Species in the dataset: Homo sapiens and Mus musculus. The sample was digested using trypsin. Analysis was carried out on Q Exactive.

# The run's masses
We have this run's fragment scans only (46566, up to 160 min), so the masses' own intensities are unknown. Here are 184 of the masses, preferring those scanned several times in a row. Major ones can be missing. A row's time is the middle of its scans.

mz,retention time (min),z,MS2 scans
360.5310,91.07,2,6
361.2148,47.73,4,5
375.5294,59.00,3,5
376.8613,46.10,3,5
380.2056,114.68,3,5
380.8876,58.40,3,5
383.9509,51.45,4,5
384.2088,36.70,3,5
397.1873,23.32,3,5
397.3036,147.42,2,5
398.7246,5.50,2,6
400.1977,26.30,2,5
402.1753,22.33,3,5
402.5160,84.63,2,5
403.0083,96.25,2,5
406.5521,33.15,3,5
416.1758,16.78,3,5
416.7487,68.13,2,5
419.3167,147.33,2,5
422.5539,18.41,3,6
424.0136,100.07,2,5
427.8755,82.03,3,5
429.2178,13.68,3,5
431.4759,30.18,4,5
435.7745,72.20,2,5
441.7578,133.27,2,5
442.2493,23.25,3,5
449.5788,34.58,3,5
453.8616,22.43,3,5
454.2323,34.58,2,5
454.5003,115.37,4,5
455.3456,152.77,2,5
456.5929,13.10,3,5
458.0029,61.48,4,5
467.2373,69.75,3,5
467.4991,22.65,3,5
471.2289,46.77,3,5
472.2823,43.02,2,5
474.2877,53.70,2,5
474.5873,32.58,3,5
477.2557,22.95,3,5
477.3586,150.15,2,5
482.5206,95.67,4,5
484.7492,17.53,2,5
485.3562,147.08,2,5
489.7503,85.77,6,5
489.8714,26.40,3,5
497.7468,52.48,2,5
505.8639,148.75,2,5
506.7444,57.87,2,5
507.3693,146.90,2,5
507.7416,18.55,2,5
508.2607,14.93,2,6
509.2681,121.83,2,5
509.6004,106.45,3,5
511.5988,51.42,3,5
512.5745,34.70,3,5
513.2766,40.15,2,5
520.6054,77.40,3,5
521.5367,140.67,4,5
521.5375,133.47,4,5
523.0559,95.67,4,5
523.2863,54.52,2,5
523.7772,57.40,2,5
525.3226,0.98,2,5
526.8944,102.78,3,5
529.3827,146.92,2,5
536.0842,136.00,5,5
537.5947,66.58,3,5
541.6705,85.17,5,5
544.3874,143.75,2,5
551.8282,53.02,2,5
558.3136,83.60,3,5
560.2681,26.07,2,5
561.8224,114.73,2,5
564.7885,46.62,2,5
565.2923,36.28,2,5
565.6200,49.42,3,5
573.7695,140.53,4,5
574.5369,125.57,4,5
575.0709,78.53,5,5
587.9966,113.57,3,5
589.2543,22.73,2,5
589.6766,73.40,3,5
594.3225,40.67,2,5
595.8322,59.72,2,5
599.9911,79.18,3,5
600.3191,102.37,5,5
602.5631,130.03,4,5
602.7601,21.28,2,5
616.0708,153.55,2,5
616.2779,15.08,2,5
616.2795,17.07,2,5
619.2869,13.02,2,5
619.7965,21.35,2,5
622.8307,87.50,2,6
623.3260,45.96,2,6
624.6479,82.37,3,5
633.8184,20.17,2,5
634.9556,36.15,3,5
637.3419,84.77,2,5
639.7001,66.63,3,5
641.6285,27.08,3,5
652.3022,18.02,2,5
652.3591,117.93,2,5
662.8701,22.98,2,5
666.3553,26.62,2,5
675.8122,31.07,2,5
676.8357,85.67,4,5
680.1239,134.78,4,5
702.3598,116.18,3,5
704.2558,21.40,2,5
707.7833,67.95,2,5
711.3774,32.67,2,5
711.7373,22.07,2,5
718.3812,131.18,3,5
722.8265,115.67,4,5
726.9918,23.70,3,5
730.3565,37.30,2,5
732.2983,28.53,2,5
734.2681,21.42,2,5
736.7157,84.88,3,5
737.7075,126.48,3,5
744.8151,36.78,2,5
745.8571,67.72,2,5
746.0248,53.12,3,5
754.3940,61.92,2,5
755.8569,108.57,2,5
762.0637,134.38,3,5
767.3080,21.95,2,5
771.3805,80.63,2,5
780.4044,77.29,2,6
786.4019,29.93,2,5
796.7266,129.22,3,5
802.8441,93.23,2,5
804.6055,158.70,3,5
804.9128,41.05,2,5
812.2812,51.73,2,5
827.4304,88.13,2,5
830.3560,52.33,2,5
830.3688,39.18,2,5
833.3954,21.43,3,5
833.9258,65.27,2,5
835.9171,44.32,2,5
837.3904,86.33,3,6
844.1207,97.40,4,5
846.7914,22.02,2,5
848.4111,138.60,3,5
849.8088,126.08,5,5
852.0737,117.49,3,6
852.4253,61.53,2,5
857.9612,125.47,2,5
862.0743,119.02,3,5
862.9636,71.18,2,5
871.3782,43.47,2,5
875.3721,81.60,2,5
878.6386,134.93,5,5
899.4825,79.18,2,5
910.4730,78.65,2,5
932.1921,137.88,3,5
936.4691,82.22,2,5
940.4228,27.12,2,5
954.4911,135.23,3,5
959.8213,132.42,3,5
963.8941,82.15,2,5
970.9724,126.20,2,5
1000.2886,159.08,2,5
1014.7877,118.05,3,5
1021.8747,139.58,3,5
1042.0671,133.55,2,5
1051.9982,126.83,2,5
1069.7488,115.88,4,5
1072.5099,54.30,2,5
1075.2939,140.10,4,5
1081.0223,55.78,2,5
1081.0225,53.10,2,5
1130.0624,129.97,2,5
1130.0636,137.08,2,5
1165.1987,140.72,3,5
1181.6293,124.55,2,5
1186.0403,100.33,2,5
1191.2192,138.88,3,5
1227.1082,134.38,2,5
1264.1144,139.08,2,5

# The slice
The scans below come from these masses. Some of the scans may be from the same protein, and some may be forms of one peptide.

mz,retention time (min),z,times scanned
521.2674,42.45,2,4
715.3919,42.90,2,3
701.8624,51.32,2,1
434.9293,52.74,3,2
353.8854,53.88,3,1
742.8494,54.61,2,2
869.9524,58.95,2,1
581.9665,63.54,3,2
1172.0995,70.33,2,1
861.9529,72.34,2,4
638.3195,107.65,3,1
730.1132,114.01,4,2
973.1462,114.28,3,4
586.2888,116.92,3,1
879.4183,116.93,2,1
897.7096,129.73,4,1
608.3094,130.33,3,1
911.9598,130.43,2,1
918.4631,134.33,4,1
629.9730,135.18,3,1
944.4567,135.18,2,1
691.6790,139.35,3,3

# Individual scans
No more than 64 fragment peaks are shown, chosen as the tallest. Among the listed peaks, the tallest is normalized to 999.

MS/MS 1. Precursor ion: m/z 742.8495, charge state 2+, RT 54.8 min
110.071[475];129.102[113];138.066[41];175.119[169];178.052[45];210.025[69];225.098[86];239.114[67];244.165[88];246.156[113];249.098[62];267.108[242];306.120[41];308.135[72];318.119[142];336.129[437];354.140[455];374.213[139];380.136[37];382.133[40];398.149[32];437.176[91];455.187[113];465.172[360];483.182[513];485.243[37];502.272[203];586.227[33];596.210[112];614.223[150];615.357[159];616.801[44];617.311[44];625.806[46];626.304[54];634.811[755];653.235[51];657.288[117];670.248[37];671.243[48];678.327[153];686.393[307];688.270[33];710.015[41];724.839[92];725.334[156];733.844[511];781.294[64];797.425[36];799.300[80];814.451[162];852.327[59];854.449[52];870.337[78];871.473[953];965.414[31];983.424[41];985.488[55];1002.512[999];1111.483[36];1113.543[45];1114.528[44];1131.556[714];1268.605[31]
Assignment: ESHEMGQALQQAR
Estimated probability: 99%
Annotated peaks: 110.071 -> imm. H, 175.119 -> y1, 225.098 -> internal-SH, 239.114 -> internal-HE-28, 246.156 -> y2, 249.098 -> internal-HE-18, 267.108 -> internal-HE, 336.129 -> b6^2+, 354.140 -> b3, 374.213 -> y3, 380.136 -> internal-HEM-18, 398.149 -> internal-HEM, 455.187 -> a4, 465.172 -> b4-18, 483.182 -> b4, 485.243 -> y4-17, 502.272 -> y4, 586.227 -> a5, 596.210 -> b5-18, 614.223 -> b5, 615.357 -> y5, 625.806 -> y11-18^2+, 626.304 -> y11-17^2+, 634.811 -> y11^2+, 653.235 -> b6-18, 671.243 -> b6, 678.327 -> y12^2+, 686.393 -> y6, 733.844 -> parent-18^2+, 781.294 -> b7-18, 797.425 -> y7-17, 799.300 -> b7, 814.451 -> y7, 852.327 -> b8-18, 854.449 -> y8-17, 870.337 -> b8, 871.473 -> y8, 965.414 -> b9-18, 983.424 -> b9, 985.488 -> y9-17, 1002.512 -> y9, 1111.483 -> b10, 1113.543 -> y10-18, 1114.528 -> y10-17, 1131.556 -> y10, 1268.605 -> y11

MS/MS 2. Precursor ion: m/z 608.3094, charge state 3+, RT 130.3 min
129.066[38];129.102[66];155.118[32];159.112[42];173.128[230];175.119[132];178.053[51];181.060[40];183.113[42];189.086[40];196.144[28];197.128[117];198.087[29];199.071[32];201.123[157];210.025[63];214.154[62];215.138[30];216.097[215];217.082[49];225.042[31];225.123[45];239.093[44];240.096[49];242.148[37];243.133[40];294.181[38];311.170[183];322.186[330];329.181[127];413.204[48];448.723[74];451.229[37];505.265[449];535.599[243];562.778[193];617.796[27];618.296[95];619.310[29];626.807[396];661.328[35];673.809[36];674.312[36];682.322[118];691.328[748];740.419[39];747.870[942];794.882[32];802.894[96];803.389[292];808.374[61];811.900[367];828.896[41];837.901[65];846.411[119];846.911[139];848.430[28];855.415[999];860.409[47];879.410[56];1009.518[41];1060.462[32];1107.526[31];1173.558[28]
Assignment: ISQLEQDLASMREFR
Estimated probability: 99%
Annotated peaks: 173.128 -> a2, 175.119 -> y1, 183.113 -> b2-18, 198.087 -> internal-SQ-18, 201.123 -> b2, 214.154 -> internal-QL-28, 215.138 -> internal-LE-28, 216.097 -> internal-SQ, 225.123 -> internal-LE-18, 242.148 -> internal-QL, 243.133 -> internal-LE, 311.170 -> b3-18, 322.186 -> y2, 329.181 -> b3, 413.204 -> y6^2+, 448.723 -> y7^2+, 451.229 -> y3, 505.265 -> y8^2+, 562.778 -> y9^2+, 617.796 -> y10-18^2+, 618.296 -> y10-17^2+, 626.807 -> y10^2+, 682.322 -> y11-18^2+, 691.328 -> y11^2+, 747.870 -> y12^2+, 802.894 -> y13-18^2+, 803.389 -> y13-17^2+, 808.374 -> y6-17, 811.900 -> y13^2+, 846.411 -> y14-18^2+, 846.911 -> y14-18^2+ iso1, 855.415 -> y14^2+, 879.410 -> y7-17, 1009.518 -> y8, 1107.526 -> y9-17

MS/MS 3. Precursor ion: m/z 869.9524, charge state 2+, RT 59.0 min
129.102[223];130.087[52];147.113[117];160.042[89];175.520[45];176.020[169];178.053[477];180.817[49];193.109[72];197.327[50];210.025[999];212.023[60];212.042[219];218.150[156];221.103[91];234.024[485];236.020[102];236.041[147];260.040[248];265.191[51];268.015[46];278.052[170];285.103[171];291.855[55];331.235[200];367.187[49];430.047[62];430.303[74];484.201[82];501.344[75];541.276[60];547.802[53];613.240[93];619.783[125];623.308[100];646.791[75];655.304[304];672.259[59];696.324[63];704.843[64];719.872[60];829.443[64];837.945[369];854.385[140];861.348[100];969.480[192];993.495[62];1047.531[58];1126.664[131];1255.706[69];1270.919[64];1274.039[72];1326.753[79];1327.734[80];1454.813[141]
Assignment: HM(ox)QAELQQQQAVLAK
Estimated probability: 99%
Annotated peaks: 129.102 -> y1-18, 130.087 -> y1-17, 147.113 -> y1, 218.150 -> y2, 221.103 -> b2-64, 285.103 -> b2, 331.235 -> y3, 430.303 -> y4, 484.201 -> b4, 501.344 -> y5, 613.240 -> b5, 619.783 -> b10^2+, 646.791 -> b11-17^2+, 655.304 -> b11^2+, 696.324 -> b12-17^2+, 704.843 -> b12^2+, 854.385 -> b7, 1126.664 -> y10, 1255.706 -> y11, 1326.753 -> y12, 1454.813 -> y13

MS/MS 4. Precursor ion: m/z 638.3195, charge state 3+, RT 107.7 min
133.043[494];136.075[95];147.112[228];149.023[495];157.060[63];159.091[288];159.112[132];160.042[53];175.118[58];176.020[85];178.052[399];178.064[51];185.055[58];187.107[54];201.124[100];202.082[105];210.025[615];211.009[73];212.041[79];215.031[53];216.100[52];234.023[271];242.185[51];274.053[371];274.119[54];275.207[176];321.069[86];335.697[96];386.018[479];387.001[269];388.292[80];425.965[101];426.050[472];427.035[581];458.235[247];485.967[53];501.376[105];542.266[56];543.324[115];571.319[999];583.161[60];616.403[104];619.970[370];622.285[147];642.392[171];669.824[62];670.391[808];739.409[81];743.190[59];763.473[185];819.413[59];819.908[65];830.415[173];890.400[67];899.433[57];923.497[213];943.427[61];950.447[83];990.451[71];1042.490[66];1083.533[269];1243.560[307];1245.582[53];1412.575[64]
Assignment: RAETLVC(cam)C(cam)C(cam)FDLLKK
Estimated probability: 99%
Annotated peaks: 133.043 -> imm. C(cam), 147.112 -> y1, 275.207 -> y2, 335.697 -> b6^2+, 388.292 -> y3, 458.235 -> b4, 501.376 -> y4, 542.266 -> y8^2+, 543.324 -> a5, 571.319 -> b5, 583.161 -> internal-C(cam)C(cam)FD, 616.403 -> y5, 622.285 -> y9^2+, 642.392 -> a6, 670.391 -> b6, 763.473 -> y6, 830.415 -> b7, 923.497 -> y7, 990.451 -> b8, 1083.533 -> y8, 1243.560 -> y9, 1412.575 -> b11

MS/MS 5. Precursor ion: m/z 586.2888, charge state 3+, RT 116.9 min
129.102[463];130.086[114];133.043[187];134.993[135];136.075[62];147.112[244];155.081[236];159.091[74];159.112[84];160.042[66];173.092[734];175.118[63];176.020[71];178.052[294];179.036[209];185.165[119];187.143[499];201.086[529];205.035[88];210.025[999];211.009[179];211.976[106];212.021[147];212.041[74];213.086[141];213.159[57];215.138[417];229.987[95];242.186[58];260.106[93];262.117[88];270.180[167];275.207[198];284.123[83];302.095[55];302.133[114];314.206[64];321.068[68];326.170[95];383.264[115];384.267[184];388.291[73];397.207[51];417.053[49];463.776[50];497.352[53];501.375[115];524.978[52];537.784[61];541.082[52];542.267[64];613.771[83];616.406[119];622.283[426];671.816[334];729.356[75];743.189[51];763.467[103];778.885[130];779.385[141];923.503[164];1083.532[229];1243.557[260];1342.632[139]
Compared with scan 4, this peptide measures about 156.09 Da lighter. Recurring here: that scan's y4, y5, y6, y7, y8, y8^2+, y9 and y9^2+.
Assignment: AETLVC(cam)C(cam)C(cam)FDLLKK
Estimated probability: 99%
Annotated peaks: 129.102 -> y1-18, 130.086 -> y1-17, 133.043 -> imm. C(cam), 147.112 -> y1, 173.092 -> a2, 185.165 -> internal-LV-28, 187.143 -> internal-TL-28, 201.086 -> b2, 213.159 -> internal-LV, 215.138 -> internal-TL, 242.186 -> internal-LK, 260.106 -> internal-VC(cam), 275.207 -> y2, 284.123 -> b3-18, 302.133 -> b3, 314.206 -> internal-TLV, 321.068 -> internal-C(cam)C(cam), 388.291 -> y3, 397.207 -> b4-18, 501.375 -> y4, 542.267 -> y8^2+, 613.771 -> y9-17^2+, 616.406 -> y5, 622.283 -> y9^2+, 671.816 -> y10^2+, 763.467 -> y6, 778.885 -> y12^2+, 779.385 -> y12^2+ iso1, 923.503 -> y7, 1083.532 -> y8, 1243.557 -> y9, 1342.632 -> y10

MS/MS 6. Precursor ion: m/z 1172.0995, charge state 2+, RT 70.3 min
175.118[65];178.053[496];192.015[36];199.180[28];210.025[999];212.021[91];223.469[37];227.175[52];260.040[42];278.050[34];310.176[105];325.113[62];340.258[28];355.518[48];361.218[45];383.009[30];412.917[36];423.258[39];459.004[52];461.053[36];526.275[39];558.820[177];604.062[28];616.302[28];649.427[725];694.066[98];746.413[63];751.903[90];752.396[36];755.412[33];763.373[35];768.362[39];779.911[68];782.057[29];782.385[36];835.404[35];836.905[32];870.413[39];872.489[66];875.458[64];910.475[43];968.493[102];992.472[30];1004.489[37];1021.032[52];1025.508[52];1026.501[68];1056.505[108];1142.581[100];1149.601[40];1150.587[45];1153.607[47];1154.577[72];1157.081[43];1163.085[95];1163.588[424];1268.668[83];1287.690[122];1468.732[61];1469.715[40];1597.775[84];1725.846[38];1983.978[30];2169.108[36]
Assignment: SQQALQERDVAIEEKQEVSR
Estimated probability: 90%
Annotated peaks: 175.118 -> y1, 361.218 -> y3, 746.413 -> y6, 779.911 -> y13^2+, 875.458 -> y7, 1004.489 -> y8, 1056.505 -> b9, 1163.085 -> parent-18^2+, 1163.588 -> parent-17^2+, 1287.690 -> y11, 1468.732 -> b13, 1597.775 -> b14

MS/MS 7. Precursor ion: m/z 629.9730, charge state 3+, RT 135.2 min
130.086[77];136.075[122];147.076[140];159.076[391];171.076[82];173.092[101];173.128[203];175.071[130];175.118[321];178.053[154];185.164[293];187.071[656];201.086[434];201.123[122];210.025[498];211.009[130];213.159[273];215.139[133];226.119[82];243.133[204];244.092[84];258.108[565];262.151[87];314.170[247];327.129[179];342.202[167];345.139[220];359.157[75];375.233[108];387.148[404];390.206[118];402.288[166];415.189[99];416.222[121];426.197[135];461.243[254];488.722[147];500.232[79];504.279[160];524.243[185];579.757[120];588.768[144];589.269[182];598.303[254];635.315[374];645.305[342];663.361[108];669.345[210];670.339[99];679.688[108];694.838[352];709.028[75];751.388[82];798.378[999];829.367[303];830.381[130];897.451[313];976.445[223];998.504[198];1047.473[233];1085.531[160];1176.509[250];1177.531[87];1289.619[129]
Assignment: DAAEIVLEAFC(cam)AHASQR
Estimated probability: 99%
Annotated peaks: 159.076 -> a2, 173.092 -> internal-AE-28, 175.118 -> y1, 185.164 -> internal-IV-28, 187.071 -> b2, 201.086 -> internal-AE, 213.159 -> internal-IV, 215.139 -> internal-EI-28, 243.133 -> internal-EI, 258.108 -> b3, 314.170 -> internal-AEI, 342.202 -> internal-EIV, 359.157 -> a4, 387.148 -> b4, 390.206 -> y3, 415.189 -> y7^2+, 461.243 -> y4, 488.722 -> y8^2+, 500.232 -> b5, 524.243 -> y9^2+, 579.757 -> y10-18^2+, 588.768 -> y10^2+, 589.269 -> y10^2+ iso1, 598.303 -> y5, 645.305 -> y11^2+, 669.345 -> y6, 694.838 -> y12^2+, 751.388 -> y13^2+, 829.367 -> y7, 976.445 -> y8, 1047.473 -> y9, 1176.509 -> y10, 1289.619 -> y11

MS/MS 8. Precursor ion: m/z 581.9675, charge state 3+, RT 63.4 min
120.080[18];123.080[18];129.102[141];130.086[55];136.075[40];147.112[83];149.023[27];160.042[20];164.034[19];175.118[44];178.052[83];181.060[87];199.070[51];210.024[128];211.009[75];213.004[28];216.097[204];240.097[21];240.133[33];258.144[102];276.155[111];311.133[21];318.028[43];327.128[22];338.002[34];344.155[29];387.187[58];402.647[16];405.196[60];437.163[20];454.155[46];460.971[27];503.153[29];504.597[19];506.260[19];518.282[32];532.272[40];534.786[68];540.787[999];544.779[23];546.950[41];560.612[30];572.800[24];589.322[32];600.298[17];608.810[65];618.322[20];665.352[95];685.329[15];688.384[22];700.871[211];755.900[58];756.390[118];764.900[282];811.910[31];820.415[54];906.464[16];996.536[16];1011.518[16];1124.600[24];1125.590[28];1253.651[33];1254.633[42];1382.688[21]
Compared with scan 6, the neutral mass is about 599.30 Da lighter. Shifted by that mass: that scan's y6 to 147.112 (y1 here), y7 to 276.155 (y2 here), y11 to 688.384 (y6 here).
Assignment: SQQALQERDVAIEEK
Estimated probability: 99%
Annotated peaks: 129.102 -> y1-18, 130.086 -> y1-17, 147.112 -> y1, 199.070 -> b2-17, 216.097 -> b2, 258.144 -> y2-18, 276.155 -> y2, 327.128 -> b3-17, 344.155 -> b3, 387.187 -> y3-18, 405.196 -> y3, 518.282 -> y4, 544.779 -> y9^2+, 589.322 -> y5, 600.298 -> y10-17^2+, 608.810 -> y10^2+, 665.352 -> y11^2+, 688.384 -> y6, 700.871 -> y12^2+, 755.900 -> y13-18^2+, 756.390 -> y13-17^2+, 764.900 -> y13^2+, 820.415 -> y14-17^2+

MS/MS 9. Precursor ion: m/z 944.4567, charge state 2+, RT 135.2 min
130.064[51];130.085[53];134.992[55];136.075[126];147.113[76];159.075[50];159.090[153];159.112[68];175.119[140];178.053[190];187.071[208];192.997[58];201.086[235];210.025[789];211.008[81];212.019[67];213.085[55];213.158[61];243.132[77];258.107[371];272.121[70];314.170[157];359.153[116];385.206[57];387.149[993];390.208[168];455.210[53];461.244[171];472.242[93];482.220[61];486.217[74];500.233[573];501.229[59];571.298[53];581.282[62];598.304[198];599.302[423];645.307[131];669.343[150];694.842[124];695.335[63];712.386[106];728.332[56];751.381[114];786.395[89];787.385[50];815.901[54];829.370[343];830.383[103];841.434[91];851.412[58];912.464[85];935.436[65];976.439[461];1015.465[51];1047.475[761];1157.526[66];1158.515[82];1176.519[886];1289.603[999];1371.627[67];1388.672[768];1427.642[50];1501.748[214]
The same neutral mass as scan 7, in a different charge state and at about the same time. Shared peaks include that scan's y7, y8, y9, y10, y11, y11^2+, y12^2+ and y13^2+.
Assignment: DAAEIVLEAFC(cam)AHASQR
Estimated probability: 99%
Annotated peaks: 159.075 -> a2, 175.119 -> y1, 187.071 -> b2, 201.086 -> internal-AE, 213.158 -> internal-IV, 243.132 -> internal-EI, 258.107 -> b3, 272.121 -> internal-AAE, 314.170 -> internal-AEI, 359.153 -> a4, 385.206 -> internal-AAEI, 387.149 -> b4, 390.208 -> y3, 461.244 -> y4, 472.242 -> a5, 482.220 -> b5-18, 500.233 -> b5, 598.304 -> y5, 599.302 -> b6, 645.307 -> y11^2+, 669.343 -> y6, 694.842 -> y12^2+, 712.386 -> b7, 751.381 -> y13^2+, 815.901 -> y14^2+, 829.370 -> y7, 841.434 -> b8, 851.412 -> y15^2+, 912.464 -> b9, 976.439 -> y8, 1047.475 -> y9, 1158.515 -> y10-18, 1176.519 -> y10, 1289.603 -> y11, 1388.672 -> y12, 1501.748 -> y13

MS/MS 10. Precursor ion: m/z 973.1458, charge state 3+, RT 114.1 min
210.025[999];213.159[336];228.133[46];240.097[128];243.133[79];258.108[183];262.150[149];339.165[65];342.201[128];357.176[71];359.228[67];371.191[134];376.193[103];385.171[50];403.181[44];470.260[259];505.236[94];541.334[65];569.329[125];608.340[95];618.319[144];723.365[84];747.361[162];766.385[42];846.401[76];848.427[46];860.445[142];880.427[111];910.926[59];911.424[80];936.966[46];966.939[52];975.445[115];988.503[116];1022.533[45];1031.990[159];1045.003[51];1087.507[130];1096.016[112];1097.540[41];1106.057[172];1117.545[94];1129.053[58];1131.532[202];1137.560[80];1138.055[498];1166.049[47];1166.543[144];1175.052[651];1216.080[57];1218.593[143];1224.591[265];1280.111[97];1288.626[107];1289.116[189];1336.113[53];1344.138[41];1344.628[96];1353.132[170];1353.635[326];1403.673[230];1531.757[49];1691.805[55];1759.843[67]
Assignment: VLEQVSAQLEEC(cam)KGQTEQLELENSR
Estimated probability: 99%
Annotated peaks: 213.159 -> b2, 228.133 -> internal-QV, 240.097 -> internal-EQ-18, 243.133 -> internal-LE, 258.108 -> internal-EQ, 262.150 -> y2, 339.165 -> internal-EQV-18, 342.201 -> b3, 357.176 -> internal-EQV, 371.191 -> internal-LEQ, 376.193 -> y3, 470.260 -> b4, 505.236 -> y4, 541.334 -> a5, 569.329 -> b5, 618.319 -> y5, 747.361 -> y6, 766.385 -> y13^2+, 846.401 -> y14^2+, 860.445 -> y7, 910.926 -> y15^2+, 911.424 -> y15^2+ iso1, 966.939 -> y16-17^2+, 975.445 -> y16^2+, 988.503 -> y8, 1031.990 -> y17^2+, 1087.507 -> y18-17^2+, 1096.016 -> y18^2+, 1117.545 -> y9, 1131.532 -> y19^2+, 1166.049 -> y20-18^2+, 1166.543 -> y20-17^2+, 1175.052 -> y20^2+, 1216.080 -> y21-17^2+, 1218.593 -> y10, 1224.591 -> y21^2+, 1280.111 -> y22-17^2+, 1344.138 -> y23-18^2+, 1344.628 -> y23-17^2+, 1353.132 -> y23^2+, 1353.635 -> y23^2+ iso1, 1403.673 -> y12, 1531.757 -> y13, 1691.805 -> y14

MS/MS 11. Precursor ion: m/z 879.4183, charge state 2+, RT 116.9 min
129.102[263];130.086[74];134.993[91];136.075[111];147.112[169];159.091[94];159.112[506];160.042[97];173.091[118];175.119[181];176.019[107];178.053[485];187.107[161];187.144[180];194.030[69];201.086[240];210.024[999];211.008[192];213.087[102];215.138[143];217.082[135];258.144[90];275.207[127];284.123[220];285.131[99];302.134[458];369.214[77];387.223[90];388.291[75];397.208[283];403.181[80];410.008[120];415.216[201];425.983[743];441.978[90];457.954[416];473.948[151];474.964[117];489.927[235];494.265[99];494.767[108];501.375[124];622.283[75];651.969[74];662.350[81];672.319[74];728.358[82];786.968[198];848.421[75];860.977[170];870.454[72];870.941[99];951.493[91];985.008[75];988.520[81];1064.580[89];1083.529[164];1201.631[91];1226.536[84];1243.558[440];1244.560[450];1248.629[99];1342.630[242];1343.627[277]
Assignment: AETLVC(cam)C(cam)C(cam)FDLLKK picked at isotope +1
Estimated probability: 90%
Annotated peaks: 129.102 -> y1-18, 130.086 -> y1-17, 147.112 -> y1, 173.091 -> a2, 201.086 -> b2, 275.207 -> y2, 284.123 -> b3-18, 302.134 -> b3, 387.223 -> a4, 388.291 -> y3, 397.208 -> b4-18, 415.216 -> b4, 501.375 -> y4, 622.283 -> y9^2+, 728.358 -> y11^2+, 1083.529 -> y8, 1226.536 -> y9-17, 1243.558 -> y9, 1244.560 -> y9 iso1, 1342.630 -> y10, 1343.627 -> y10 iso1

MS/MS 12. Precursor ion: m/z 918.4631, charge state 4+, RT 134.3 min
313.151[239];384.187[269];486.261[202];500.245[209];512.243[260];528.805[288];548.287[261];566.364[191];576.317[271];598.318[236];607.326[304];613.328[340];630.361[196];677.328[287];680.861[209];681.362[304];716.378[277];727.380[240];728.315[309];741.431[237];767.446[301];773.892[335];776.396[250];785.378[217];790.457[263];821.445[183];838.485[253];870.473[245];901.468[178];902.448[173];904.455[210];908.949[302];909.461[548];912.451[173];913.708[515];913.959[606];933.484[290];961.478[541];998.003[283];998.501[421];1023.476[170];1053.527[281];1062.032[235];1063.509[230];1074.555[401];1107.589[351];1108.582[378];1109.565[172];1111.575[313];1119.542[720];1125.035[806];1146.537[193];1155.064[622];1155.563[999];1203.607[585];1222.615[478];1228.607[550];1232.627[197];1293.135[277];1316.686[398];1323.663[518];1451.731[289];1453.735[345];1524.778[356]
Assignment: EVRDLKETLEFADQENQVAHLELGQVEC(cam)QLK picked at isotope +2
Estimated probability: 99%
Annotated peaks: 486.261 -> b8^2+, 500.245 -> b4, 548.287 -> y4, 598.318 -> b10-18^2+, 607.326 -> b10^2+, 613.328 -> b5, 677.328 -> y5, 680.861 -> b11^2+, 681.362 -> b11^2+ iso1, 716.378 -> b12^2+, 727.380 -> y12^2+, 741.431 -> b6, 773.892 -> b13^2+, 776.396 -> y6, 870.473 -> b7, 902.448 -> b15^2+, 904.455 -> y7, 913.708 -> parent-17^4+, 913.959 -> parent-17^4+ iso1, 933.484 -> y16^2+, 961.478 -> y8, 998.003 -> y17^2+, 998.501 -> y17^2+ iso1, 1053.527 -> y18-17^2+, 1062.032 -> y18^2+, 1074.555 -> y9, 1119.542 -> y19^2+, 1146.537 -> y20-17^2+, 1155.064 -> y20^2+, 1155.563 -> y20^2+ iso1, 1203.607 -> y10, 1228.607 -> y21^2+, 1293.135 -> y22^2+, 1316.686 -> y11, 1453.735 -> y12, 1524.778 -> y13

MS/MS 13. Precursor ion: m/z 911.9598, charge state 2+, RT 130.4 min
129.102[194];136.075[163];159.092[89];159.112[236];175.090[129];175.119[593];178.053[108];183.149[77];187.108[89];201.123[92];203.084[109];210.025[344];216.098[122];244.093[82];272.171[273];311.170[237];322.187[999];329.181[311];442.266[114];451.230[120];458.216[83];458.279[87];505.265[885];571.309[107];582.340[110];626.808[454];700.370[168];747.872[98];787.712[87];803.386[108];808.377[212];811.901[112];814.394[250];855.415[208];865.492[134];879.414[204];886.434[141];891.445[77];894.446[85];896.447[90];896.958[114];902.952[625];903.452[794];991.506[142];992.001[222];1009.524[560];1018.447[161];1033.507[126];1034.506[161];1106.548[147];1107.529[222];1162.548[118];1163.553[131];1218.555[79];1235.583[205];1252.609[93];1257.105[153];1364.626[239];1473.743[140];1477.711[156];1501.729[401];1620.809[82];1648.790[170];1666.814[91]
Same neutral mass as scan 2, in a different charge state and at about the same time. Shared peaks include that scan's y2, y3, y8, y8^2+, y10^2+, y12^2+, y13^2+ and y14^2+.
Assignment: ISQLEQDLASMREFR
Estimated probability: 99%
Annotated peaks: 175.119 -> y1, 201.123 -> b2, 216.098 -> internal-SQ, 244.093 -> internal-QD, 311.170 -> b3-18, 322.187 -> y2, 329.181 -> b3, 442.266 -> b4, 451.230 -> y3, 505.265 -> y8^2+, 571.309 -> b5, 626.808 -> y10^2+, 747.872 -> y12^2+, 803.386 -> y13-17^2+, 808.377 -> y6-17, 811.901 -> y13^2+, 814.394 -> b7, 855.415 -> y14^2+, 879.414 -> y7-17, 896.447 -> y7, 902.952 -> parent-18^2+, 903.452 -> parent-17^2+, 991.506 -> y8-18, 1009.524 -> y8, 1106.548 -> y9-18, 1107.529 -> y9-17, 1235.583 -> y10-17, 1252.609 -> y10, 1364.626 -> y11-17, 1473.743 -> a13, 1477.711 -> y12-17, 1501.729 -> b13, 1620.809 -> a14, 1648.790 -> b14

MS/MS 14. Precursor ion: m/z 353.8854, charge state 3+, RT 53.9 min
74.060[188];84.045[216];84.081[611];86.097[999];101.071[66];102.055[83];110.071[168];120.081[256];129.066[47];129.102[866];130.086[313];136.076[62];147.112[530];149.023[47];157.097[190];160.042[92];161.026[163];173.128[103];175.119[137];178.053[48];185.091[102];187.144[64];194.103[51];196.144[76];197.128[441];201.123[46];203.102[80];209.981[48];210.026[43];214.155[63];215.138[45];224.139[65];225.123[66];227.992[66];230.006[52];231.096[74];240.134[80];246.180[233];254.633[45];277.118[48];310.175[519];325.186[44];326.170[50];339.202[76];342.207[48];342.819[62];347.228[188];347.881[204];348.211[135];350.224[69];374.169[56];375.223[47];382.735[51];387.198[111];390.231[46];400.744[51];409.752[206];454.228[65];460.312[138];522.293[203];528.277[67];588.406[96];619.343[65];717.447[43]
Assignment: QLTEKLTVK
Estimated probability: 99%
Annotated peaks: 74.060 -> y1^2+, 84.045 -> imm. E-18, 84.081 -> imm. K-17, 86.097 -> imm. L/I, 101.071 -> a1, 102.055 -> imm. E, 129.102 -> y1-18, 130.086 -> y1-17, 147.112 -> y1, 214.155 -> a2, 224.139 -> b2-18, 225.123 -> b2-17, 246.180 -> y2, 325.186 -> b3-18, 326.170 -> b3-17, 347.228 -> y3, 347.881 -> parent-18^3+, 348.211 -> parent-17^3+, 350.224 -> y6-18^2+, 400.744 -> y7-18^2+, 409.752 -> y7^2+, 454.228 -> b4-18, 460.312 -> y4, 588.406 -> y5, 717.447 -> y6

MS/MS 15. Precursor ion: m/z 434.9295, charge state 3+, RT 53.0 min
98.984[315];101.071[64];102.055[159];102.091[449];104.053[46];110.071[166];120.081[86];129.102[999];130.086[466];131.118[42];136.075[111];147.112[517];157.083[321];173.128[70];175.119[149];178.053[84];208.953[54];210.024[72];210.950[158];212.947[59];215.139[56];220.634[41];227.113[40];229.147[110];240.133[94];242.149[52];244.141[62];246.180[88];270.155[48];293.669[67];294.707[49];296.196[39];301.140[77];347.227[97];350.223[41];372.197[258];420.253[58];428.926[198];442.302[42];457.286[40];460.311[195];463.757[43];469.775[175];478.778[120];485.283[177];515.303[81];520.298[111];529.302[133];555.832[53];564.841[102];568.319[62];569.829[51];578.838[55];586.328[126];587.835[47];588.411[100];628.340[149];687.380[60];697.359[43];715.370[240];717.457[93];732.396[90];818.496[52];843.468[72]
Compared with scan 14, this peptide measures about 243.13 Da heavier. Shared peaks include scan 14's y1, y2, y3, y4, y5 and y6.
Assignment: SRQLTEKLTVK
Estimated probability: 99%
Annotated peaks: 101.071 -> imm. Q, 102.055 -> imm. E, 129.102 -> y1-18, 130.086 -> y1-17, 147.112 -> y1, 215.139 -> internal-LT, 227.113 -> b2-17, 242.149 -> internal-QL, 244.141 -> b2, 246.180 -> y2, 293.669 -> b5^2+, 294.707 -> y5^2+, 347.227 -> y3, 350.223 -> y6-18^2+, 372.197 -> b3, 428.926 -> parent-18^3+, 442.302 -> y4-18, 457.286 -> y8-18^2+, 460.311 -> y4, 469.775 -> b8-18^2+, 478.778 -> b8^2+, 485.283 -> b4, 520.298 -> b9-18^2+, 529.302 -> b9^2+, 568.319 -> b5-18, 569.829 -> b10-18^2+, 578.838 -> b10^2+, 586.328 -> b5, 588.411 -> y5, 687.380 -> a6, 697.359 -> b6-18, 715.370 -> b6, 717.457 -> y6, 818.496 -> y7, 843.468 -> b7

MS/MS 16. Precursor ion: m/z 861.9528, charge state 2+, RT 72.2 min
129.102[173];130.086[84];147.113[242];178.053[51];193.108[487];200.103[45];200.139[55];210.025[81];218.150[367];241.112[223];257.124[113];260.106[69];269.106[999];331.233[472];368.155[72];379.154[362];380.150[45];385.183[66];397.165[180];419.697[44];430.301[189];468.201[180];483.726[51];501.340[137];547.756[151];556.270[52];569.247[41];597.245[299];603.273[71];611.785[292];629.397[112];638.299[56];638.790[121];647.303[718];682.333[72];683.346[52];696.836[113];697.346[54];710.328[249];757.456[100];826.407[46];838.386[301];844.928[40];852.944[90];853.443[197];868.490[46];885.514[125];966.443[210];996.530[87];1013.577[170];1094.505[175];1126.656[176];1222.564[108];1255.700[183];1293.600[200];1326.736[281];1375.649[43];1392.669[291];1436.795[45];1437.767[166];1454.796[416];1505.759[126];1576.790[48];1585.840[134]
Against scan 3, the neutral mass is about 16.00 Da lighter. Recurring here: that scan's y2, y3, y4, y5, y10, y11, y12 and y13. Moved by the same mass, divided by the ion's charge: that scan's b2 to 269.106, b4 to 468.201, b5 to 597.245, b7 to 838.386, b10^2+ to 611.785.
Assignment: HMQAELQQQQAVLAK
Estimated probability: 99%
Annotated peaks: 129.102 -> y1-18, 130.086 -> y1-17, 147.113 -> y1, 200.103 -> internal-QA, 200.139 -> y2-18, 218.150 -> y2, 241.112 -> a2, 257.124 -> internal-QQ, 260.106 -> internal-MQ, 269.106 -> b2, 331.233 -> y3, 379.154 -> b3-18, 385.183 -> internal-QQQ, 397.165 -> b3, 419.697 -> b7^2+, 430.301 -> y4, 468.201 -> b4, 483.726 -> b8^2+, 501.340 -> y5, 547.756 -> b9^2+, 569.247 -> a5, 597.245 -> b5, 603.273 -> b10-17^2+, 611.785 -> b10^2+, 629.397 -> y6, 638.299 -> b11-18^2+, 638.790 -> b11-17^2+, 647.303 -> b11^2+, 682.333 -> a6, 696.836 -> b12^2+, 710.328 -> b6, 757.456 -> y7, 838.386 -> b7, 852.944 -> parent-18^2+, 853.443 -> parent-17^2+, 868.490 -> y8-17, 885.514 -> y8, 966.443 -> b8, 1013.577 -> y9, 1094.505 -> b9, 1126.656 -> y10, 1222.564 -> b10, 1255.700 -> y11, 1293.600 -> b11, 1326.736 -> y12, 1375.649 -> b12-17, 1392.669 -> b12, 1436.795 -> y13-18, 1437.767 -> y13-17, 1454.796 -> y13, 1505.759 -> b13, 1576.790 -> b14, 1585.840 -> y14

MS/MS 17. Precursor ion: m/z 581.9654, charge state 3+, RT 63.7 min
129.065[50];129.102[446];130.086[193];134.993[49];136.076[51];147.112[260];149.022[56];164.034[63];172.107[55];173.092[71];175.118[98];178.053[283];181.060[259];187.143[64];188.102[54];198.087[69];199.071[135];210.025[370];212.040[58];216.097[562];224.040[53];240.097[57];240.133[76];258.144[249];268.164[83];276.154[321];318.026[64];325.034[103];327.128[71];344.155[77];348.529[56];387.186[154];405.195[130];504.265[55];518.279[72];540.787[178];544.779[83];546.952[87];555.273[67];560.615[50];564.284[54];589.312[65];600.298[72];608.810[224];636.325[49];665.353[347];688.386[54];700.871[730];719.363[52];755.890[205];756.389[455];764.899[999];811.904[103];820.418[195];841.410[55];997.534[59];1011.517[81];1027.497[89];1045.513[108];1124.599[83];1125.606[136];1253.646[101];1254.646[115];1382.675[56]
Same precursor as scan 8 and at about the same time. Shared peaks include scan 8's y4, y5, y6, y9^2+, y10^2+, y11^2+, y12^2+ and y13^2+.
Assignment: SQQALQERDVAIEEK
Estimated probability: 99%
Annotated peaks: 129.102 -> y1-18, 130.086 -> y1-17, 147.112 -> y1, 188.102 -> a2, 198.087 -> b2-18, 199.071 -> b2-17, 216.097 -> b2, 258.144 -> y2-18, 276.154 -> y2, 327.128 -> b3-17, 344.155 -> b3, 387.186 -> y3-18, 405.195 -> y3, 518.279 -> y4, 544.779 -> y9^2+, 589.312 -> y5, 600.298 -> y10-17^2+, 608.810 -> y10^2+, 665.353 -> y11^2+, 688.386 -> y6, 700.871 -> y12^2+, 755.890 -> y13-18^2+, 756.389 -> y13-17^2+, 764.899 -> y13^2+, 820.418 -> y14-17^2+

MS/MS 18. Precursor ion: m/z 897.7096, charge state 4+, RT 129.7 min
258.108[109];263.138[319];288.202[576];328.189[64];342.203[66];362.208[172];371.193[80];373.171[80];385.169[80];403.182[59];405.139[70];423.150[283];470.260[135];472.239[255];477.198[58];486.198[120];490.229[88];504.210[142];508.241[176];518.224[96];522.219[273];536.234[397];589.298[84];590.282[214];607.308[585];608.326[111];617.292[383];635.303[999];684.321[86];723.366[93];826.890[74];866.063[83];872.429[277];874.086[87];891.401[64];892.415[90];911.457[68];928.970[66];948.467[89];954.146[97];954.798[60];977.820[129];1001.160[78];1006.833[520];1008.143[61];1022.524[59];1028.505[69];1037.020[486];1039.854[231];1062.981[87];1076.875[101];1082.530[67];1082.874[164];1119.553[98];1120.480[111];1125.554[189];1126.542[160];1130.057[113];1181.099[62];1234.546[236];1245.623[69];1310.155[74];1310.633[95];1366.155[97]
Assignment: VLEQVSAQLEEC(cam)KGQTEQLELENSRLATDLR picked at isotope +1
Estimated probability: 90%
Annotated peaks: 288.202 -> y2, 342.203 -> b3, 371.193 -> internal-LEQ, 470.260 -> b4, 472.239 -> internal-TEQL, 911.457 -> y23^3+, 954.146 -> y24^3+, 977.820 -> y25^3+, 1006.833 -> y26^3+, 1028.505 -> b27^3+, 1037.020 -> y18^2+, 1039.854 -> y27^3+, 1082.530 -> y28^3+, 1125.554 -> y29^3+, 1181.099 -> y20^2+, 1245.623 -> y21^2+, 1310.155 -> y22^2+

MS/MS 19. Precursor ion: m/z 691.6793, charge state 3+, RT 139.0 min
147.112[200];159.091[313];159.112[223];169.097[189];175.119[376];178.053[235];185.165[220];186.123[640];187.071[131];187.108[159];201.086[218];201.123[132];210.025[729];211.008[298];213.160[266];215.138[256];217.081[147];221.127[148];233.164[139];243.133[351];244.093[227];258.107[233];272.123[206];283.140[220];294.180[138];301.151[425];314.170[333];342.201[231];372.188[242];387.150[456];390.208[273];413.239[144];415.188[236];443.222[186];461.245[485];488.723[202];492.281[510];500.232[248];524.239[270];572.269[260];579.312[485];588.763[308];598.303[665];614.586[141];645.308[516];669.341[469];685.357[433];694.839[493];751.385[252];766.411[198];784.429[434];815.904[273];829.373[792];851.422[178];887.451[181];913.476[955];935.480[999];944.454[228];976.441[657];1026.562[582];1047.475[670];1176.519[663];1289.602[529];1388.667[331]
Compared with scan 9, the neutral mass is about 185.12 Da heavier. Recurring here: scan 9's y10, y11, y11^2+, y12, y12^2+, y13^2+, y14^2+ and y15^2+. Moved by the same mass: that scan's b2 to 372.188 (b4 here), b3 to 443.222 (b5 here), b4 to 572.269 (b6 here), b5 to 685.357 (b7 here).
Assignment: GKDAAEIVLEAFC(cam)AHASQR
Estimated probability: 99%
Annotated peaks: 169.097 -> b2-17, 175.119 -> y1, 185.165 -> internal-IV-28, 186.123 -> b2, 187.071 -> internal-DA, 201.086 -> internal-AE, 213.160 -> internal-IV, 215.138 -> internal-EI-28, 243.133 -> internal-EI, 258.107 -> internal-DAA, 272.123 -> internal-AAE, 283.140 -> b3-18, 301.151 -> b3, 314.170 -> internal-AEI, 342.201 -> internal-EIV, 372.188 -> b4, 387.150 -> internal-DAAE, 390.208 -> y3, 413.239 -> internal-AEIV, 415.188 -> y7^2+, 443.222 -> b5, 461.245 -> y4, 488.723 -> y8^2+, 524.239 -> y9^2+, 572.269 -> b6, 588.763 -> y10^2+, 598.303 -> y5, 645.308 -> y11^2+, 669.341 -> y6, 685.357 -> b7, 694.839 -> y12^2+, 751.385 -> y13^2+, 766.411 -> b8-18, 815.904 -> y14^2+, 829.373 -> y7, 851.422 -> y15^2+, 944.454 -> y17^2+, 976.441 -> y8, 1047.475 -> y9, 1176.519 -> y10, 1289.602 -> y11, 1388.667 -> y12

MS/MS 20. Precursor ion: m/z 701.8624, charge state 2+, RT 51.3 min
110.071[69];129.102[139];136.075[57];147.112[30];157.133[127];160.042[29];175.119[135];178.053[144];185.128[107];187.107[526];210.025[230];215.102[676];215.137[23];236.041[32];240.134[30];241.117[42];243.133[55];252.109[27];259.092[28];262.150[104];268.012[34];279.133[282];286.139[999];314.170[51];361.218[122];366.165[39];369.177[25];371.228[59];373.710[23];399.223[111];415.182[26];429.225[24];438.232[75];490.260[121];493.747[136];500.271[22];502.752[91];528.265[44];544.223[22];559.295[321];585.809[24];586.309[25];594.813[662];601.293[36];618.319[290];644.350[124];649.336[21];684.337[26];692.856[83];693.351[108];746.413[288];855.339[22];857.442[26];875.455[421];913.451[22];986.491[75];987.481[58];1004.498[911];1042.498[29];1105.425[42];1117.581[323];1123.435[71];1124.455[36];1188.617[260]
Relative to scan 6, the neutral mass is about 940.47 Da lighter. Shared peaks include that scan's y1, y3, y6, y7 and y8. Moved by the same mass: scan 6's b13 to 528.265 (b5 here).
Assignment: DVAIEEKQEVSR
Estimated probability: 99%
Annotated peaks: 157.133 -> internal-AI-28, 175.119 -> y1, 185.128 -> internal-AI, 187.107 -> a2, 215.102 -> b2, 215.137 -> internal-IE-28, 243.133 -> internal-IE, 259.092 -> internal-EE, 262.150 -> y2, 286.139 -> b3, 314.170 -> internal-AIE, 361.218 -> y3, 371.228 -> a4, 373.710 -> y6^2+, 399.223 -> b4, 429.225 -> y7-18^2+, 438.232 -> y7^2+, 490.260 -> y4, 493.747 -> y8-18^2+, 500.271 -> a5, 502.752 -> y8^2+, 528.265 -> b5, 559.295 -> y9^2+, 585.809 -> y10-18^2+, 586.309 -> y10-18^2+ iso1, 594.813 -> y10^2+, 601.293 -> y5-17, 618.319 -> y5, 644.350 -> y11^2+, 692.856 -> parent-18^2+, 693.351 -> parent-17^2+, 746.413 -> y6, 857.442 -> y7-18, 875.455 -> y7, 986.491 -> y8-18, 1004.498 -> y8, 1042.498 -> b9, 1117.581 -> y9, 1188.617 -> y10

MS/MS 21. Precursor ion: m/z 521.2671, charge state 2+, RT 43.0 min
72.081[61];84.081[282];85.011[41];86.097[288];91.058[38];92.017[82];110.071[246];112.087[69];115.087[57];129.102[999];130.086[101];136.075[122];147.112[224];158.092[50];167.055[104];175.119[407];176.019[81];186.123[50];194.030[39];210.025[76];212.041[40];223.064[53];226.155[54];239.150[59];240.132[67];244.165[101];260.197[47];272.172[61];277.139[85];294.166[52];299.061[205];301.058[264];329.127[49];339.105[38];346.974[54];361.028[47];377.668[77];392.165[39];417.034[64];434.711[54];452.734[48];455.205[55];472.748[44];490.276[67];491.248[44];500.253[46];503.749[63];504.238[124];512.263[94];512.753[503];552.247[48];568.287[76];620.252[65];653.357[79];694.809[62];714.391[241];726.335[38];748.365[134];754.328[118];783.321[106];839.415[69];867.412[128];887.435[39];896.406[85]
Assignment: HREEMALR
Estimated probability: 99%
Annotated peaks: 86.097 -> imm. L/I, 110.071 -> imm. H, 112.087 -> imm. R-17, 158.092 -> y1-17, 175.119 -> y1, 277.139 -> b2-17, 294.166 -> b2, 377.668 -> b6^2+, 452.734 -> y7^2+, 490.276 -> y4, 512.263 -> parent-18^2+, 512.753 -> parent-17^2+, 552.247 -> b4, 726.335 -> a6, 748.365 -> y6, 754.328 -> b6, 839.415 -> a7, 867.412 -> b7, 887.435 -> y7-17

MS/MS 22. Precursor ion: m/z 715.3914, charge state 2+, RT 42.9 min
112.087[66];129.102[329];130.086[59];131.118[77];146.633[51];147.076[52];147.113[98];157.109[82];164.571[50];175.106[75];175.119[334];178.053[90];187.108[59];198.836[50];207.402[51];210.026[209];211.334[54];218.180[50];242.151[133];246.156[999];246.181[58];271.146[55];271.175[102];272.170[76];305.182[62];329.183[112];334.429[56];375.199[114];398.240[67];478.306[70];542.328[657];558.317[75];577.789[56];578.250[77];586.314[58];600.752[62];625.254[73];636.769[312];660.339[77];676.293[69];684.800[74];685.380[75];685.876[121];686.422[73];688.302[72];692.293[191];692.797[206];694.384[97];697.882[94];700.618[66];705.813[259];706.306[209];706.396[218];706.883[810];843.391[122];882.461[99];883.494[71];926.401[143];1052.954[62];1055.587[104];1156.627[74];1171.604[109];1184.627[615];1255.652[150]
Assignment: LQSLKAEREEAR
Estimated probability: 99%
Annotated peaks: 112.087 -> imm. R-17, 157.109 -> y1-18, 175.119 -> y1, 242.151 -> b2, 246.156 -> y2, 329.183 -> b3, 375.199 -> y3, 586.314 -> y10-17^2+, 660.339 -> y5, 706.396 -> parent-18^2+, 706.883 -> parent-17^2+, 843.391 -> y7-17, 1055.587 -> b9, 1156.627 -> a10, 1171.604 -> y10-17, 1184.627 -> b10, 1255.652 -> b11

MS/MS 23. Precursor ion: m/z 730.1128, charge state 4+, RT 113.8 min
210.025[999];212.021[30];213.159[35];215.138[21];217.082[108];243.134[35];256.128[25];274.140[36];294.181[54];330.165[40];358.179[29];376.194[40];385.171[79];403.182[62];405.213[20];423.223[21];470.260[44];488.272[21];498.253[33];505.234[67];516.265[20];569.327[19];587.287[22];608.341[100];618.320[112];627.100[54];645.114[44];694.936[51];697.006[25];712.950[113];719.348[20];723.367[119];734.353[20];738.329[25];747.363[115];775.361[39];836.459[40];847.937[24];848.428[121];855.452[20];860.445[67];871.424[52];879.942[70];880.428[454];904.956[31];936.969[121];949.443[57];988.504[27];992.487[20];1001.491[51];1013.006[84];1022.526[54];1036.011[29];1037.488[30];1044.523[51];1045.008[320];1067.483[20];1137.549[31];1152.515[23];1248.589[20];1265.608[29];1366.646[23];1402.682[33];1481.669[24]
Same neutral mass as scan 10, at another charge and at about the same time. Recurring here: that scan's b4, b5, y3, y4, y5, y6, y7 and y8.
Assignment: VLEQVSAQLEEC(cam)KGQTEQLELENSR
Estimated probability: 90%
Annotated peaks: 213.159 -> b2, 358.179 -> y3-18, 376.194 -> y3, 470.260 -> b4, 505.234 -> y4, 569.327 -> b5, 618.320 -> y5, 747.363 -> y6, 855.452 -> b8, 860.445 -> y7, 988.504 -> y8

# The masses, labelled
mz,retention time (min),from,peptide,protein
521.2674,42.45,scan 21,HREEMALR,SPAG5
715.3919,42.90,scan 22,LQSLKAEREEAR,SPAG5
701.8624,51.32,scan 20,DVAIEEKQEVSR,SPAG5
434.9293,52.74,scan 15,SRQLTEKLTVK,SPAG5
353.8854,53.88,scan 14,QLTEKLTVK,SPAG5
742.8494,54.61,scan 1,ESHEMGQALQQAR,SPAG5
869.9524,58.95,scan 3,HM(ox)QAELQQQQAVLAK,SPAG5
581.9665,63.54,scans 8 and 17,SQQALQERDVAIEEK,SPAG5
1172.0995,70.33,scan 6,SQQALQERDVAIEEKQEVSR,SPAG5
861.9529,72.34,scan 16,HMQAELQQQQAVLAK,SPAG5
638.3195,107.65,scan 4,RAETLVC(cam)C(cam)C(cam)FDLLKK,SPAG5
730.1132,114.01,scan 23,VLEQVSAQLEEC(cam)KGQTEQLELENSR,SPAG5
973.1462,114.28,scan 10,VLEQVSAQLEEC(cam)KGQTEQLELENSR,SPAG5
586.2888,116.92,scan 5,AETLVC(cam)C(cam)C(cam)FDLLKK,SPAG5
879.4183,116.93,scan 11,AETLVC(cam)C(cam)C(cam)FDLLKK picked at isotope +1,SPAG5
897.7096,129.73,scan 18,VLEQVSAQLEEC(cam)KGQTEQLELENSRLATDLR picked at isotope +1,SPAG5
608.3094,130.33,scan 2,ISQLEQDLASMREFR,SPAG5
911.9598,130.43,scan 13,ISQLEQDLASMREFR,SPAG5
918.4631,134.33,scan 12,EVRDLKETLEFADQENQVAHLELGQVEC(cam)QLK picked at isotope +2,SPAG5
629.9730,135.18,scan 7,DAAEIVLEAFC(cam)AHASQR,SPAG5
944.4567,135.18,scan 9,DAAEIVLEAFC(cam)AHASQR,SPAG5
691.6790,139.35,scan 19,GKDAAEIVLEAFC(cam)AHASQR,SPAG5

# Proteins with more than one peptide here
- Scans 1, 2, 3, 4, 5, 6, 7, 8, 9, 10, 11, 12, 13, 14, 15, 16, 17, 18, 19, 20, 21, 22 and 23: 17 peptides of Sperm-associated antigen 5 (SPAG5, Q96R06, Homo sapiens). These scans cover residues 489-501, 538-552, 557-610, 662-723 and 780-825 of its 1193 residues.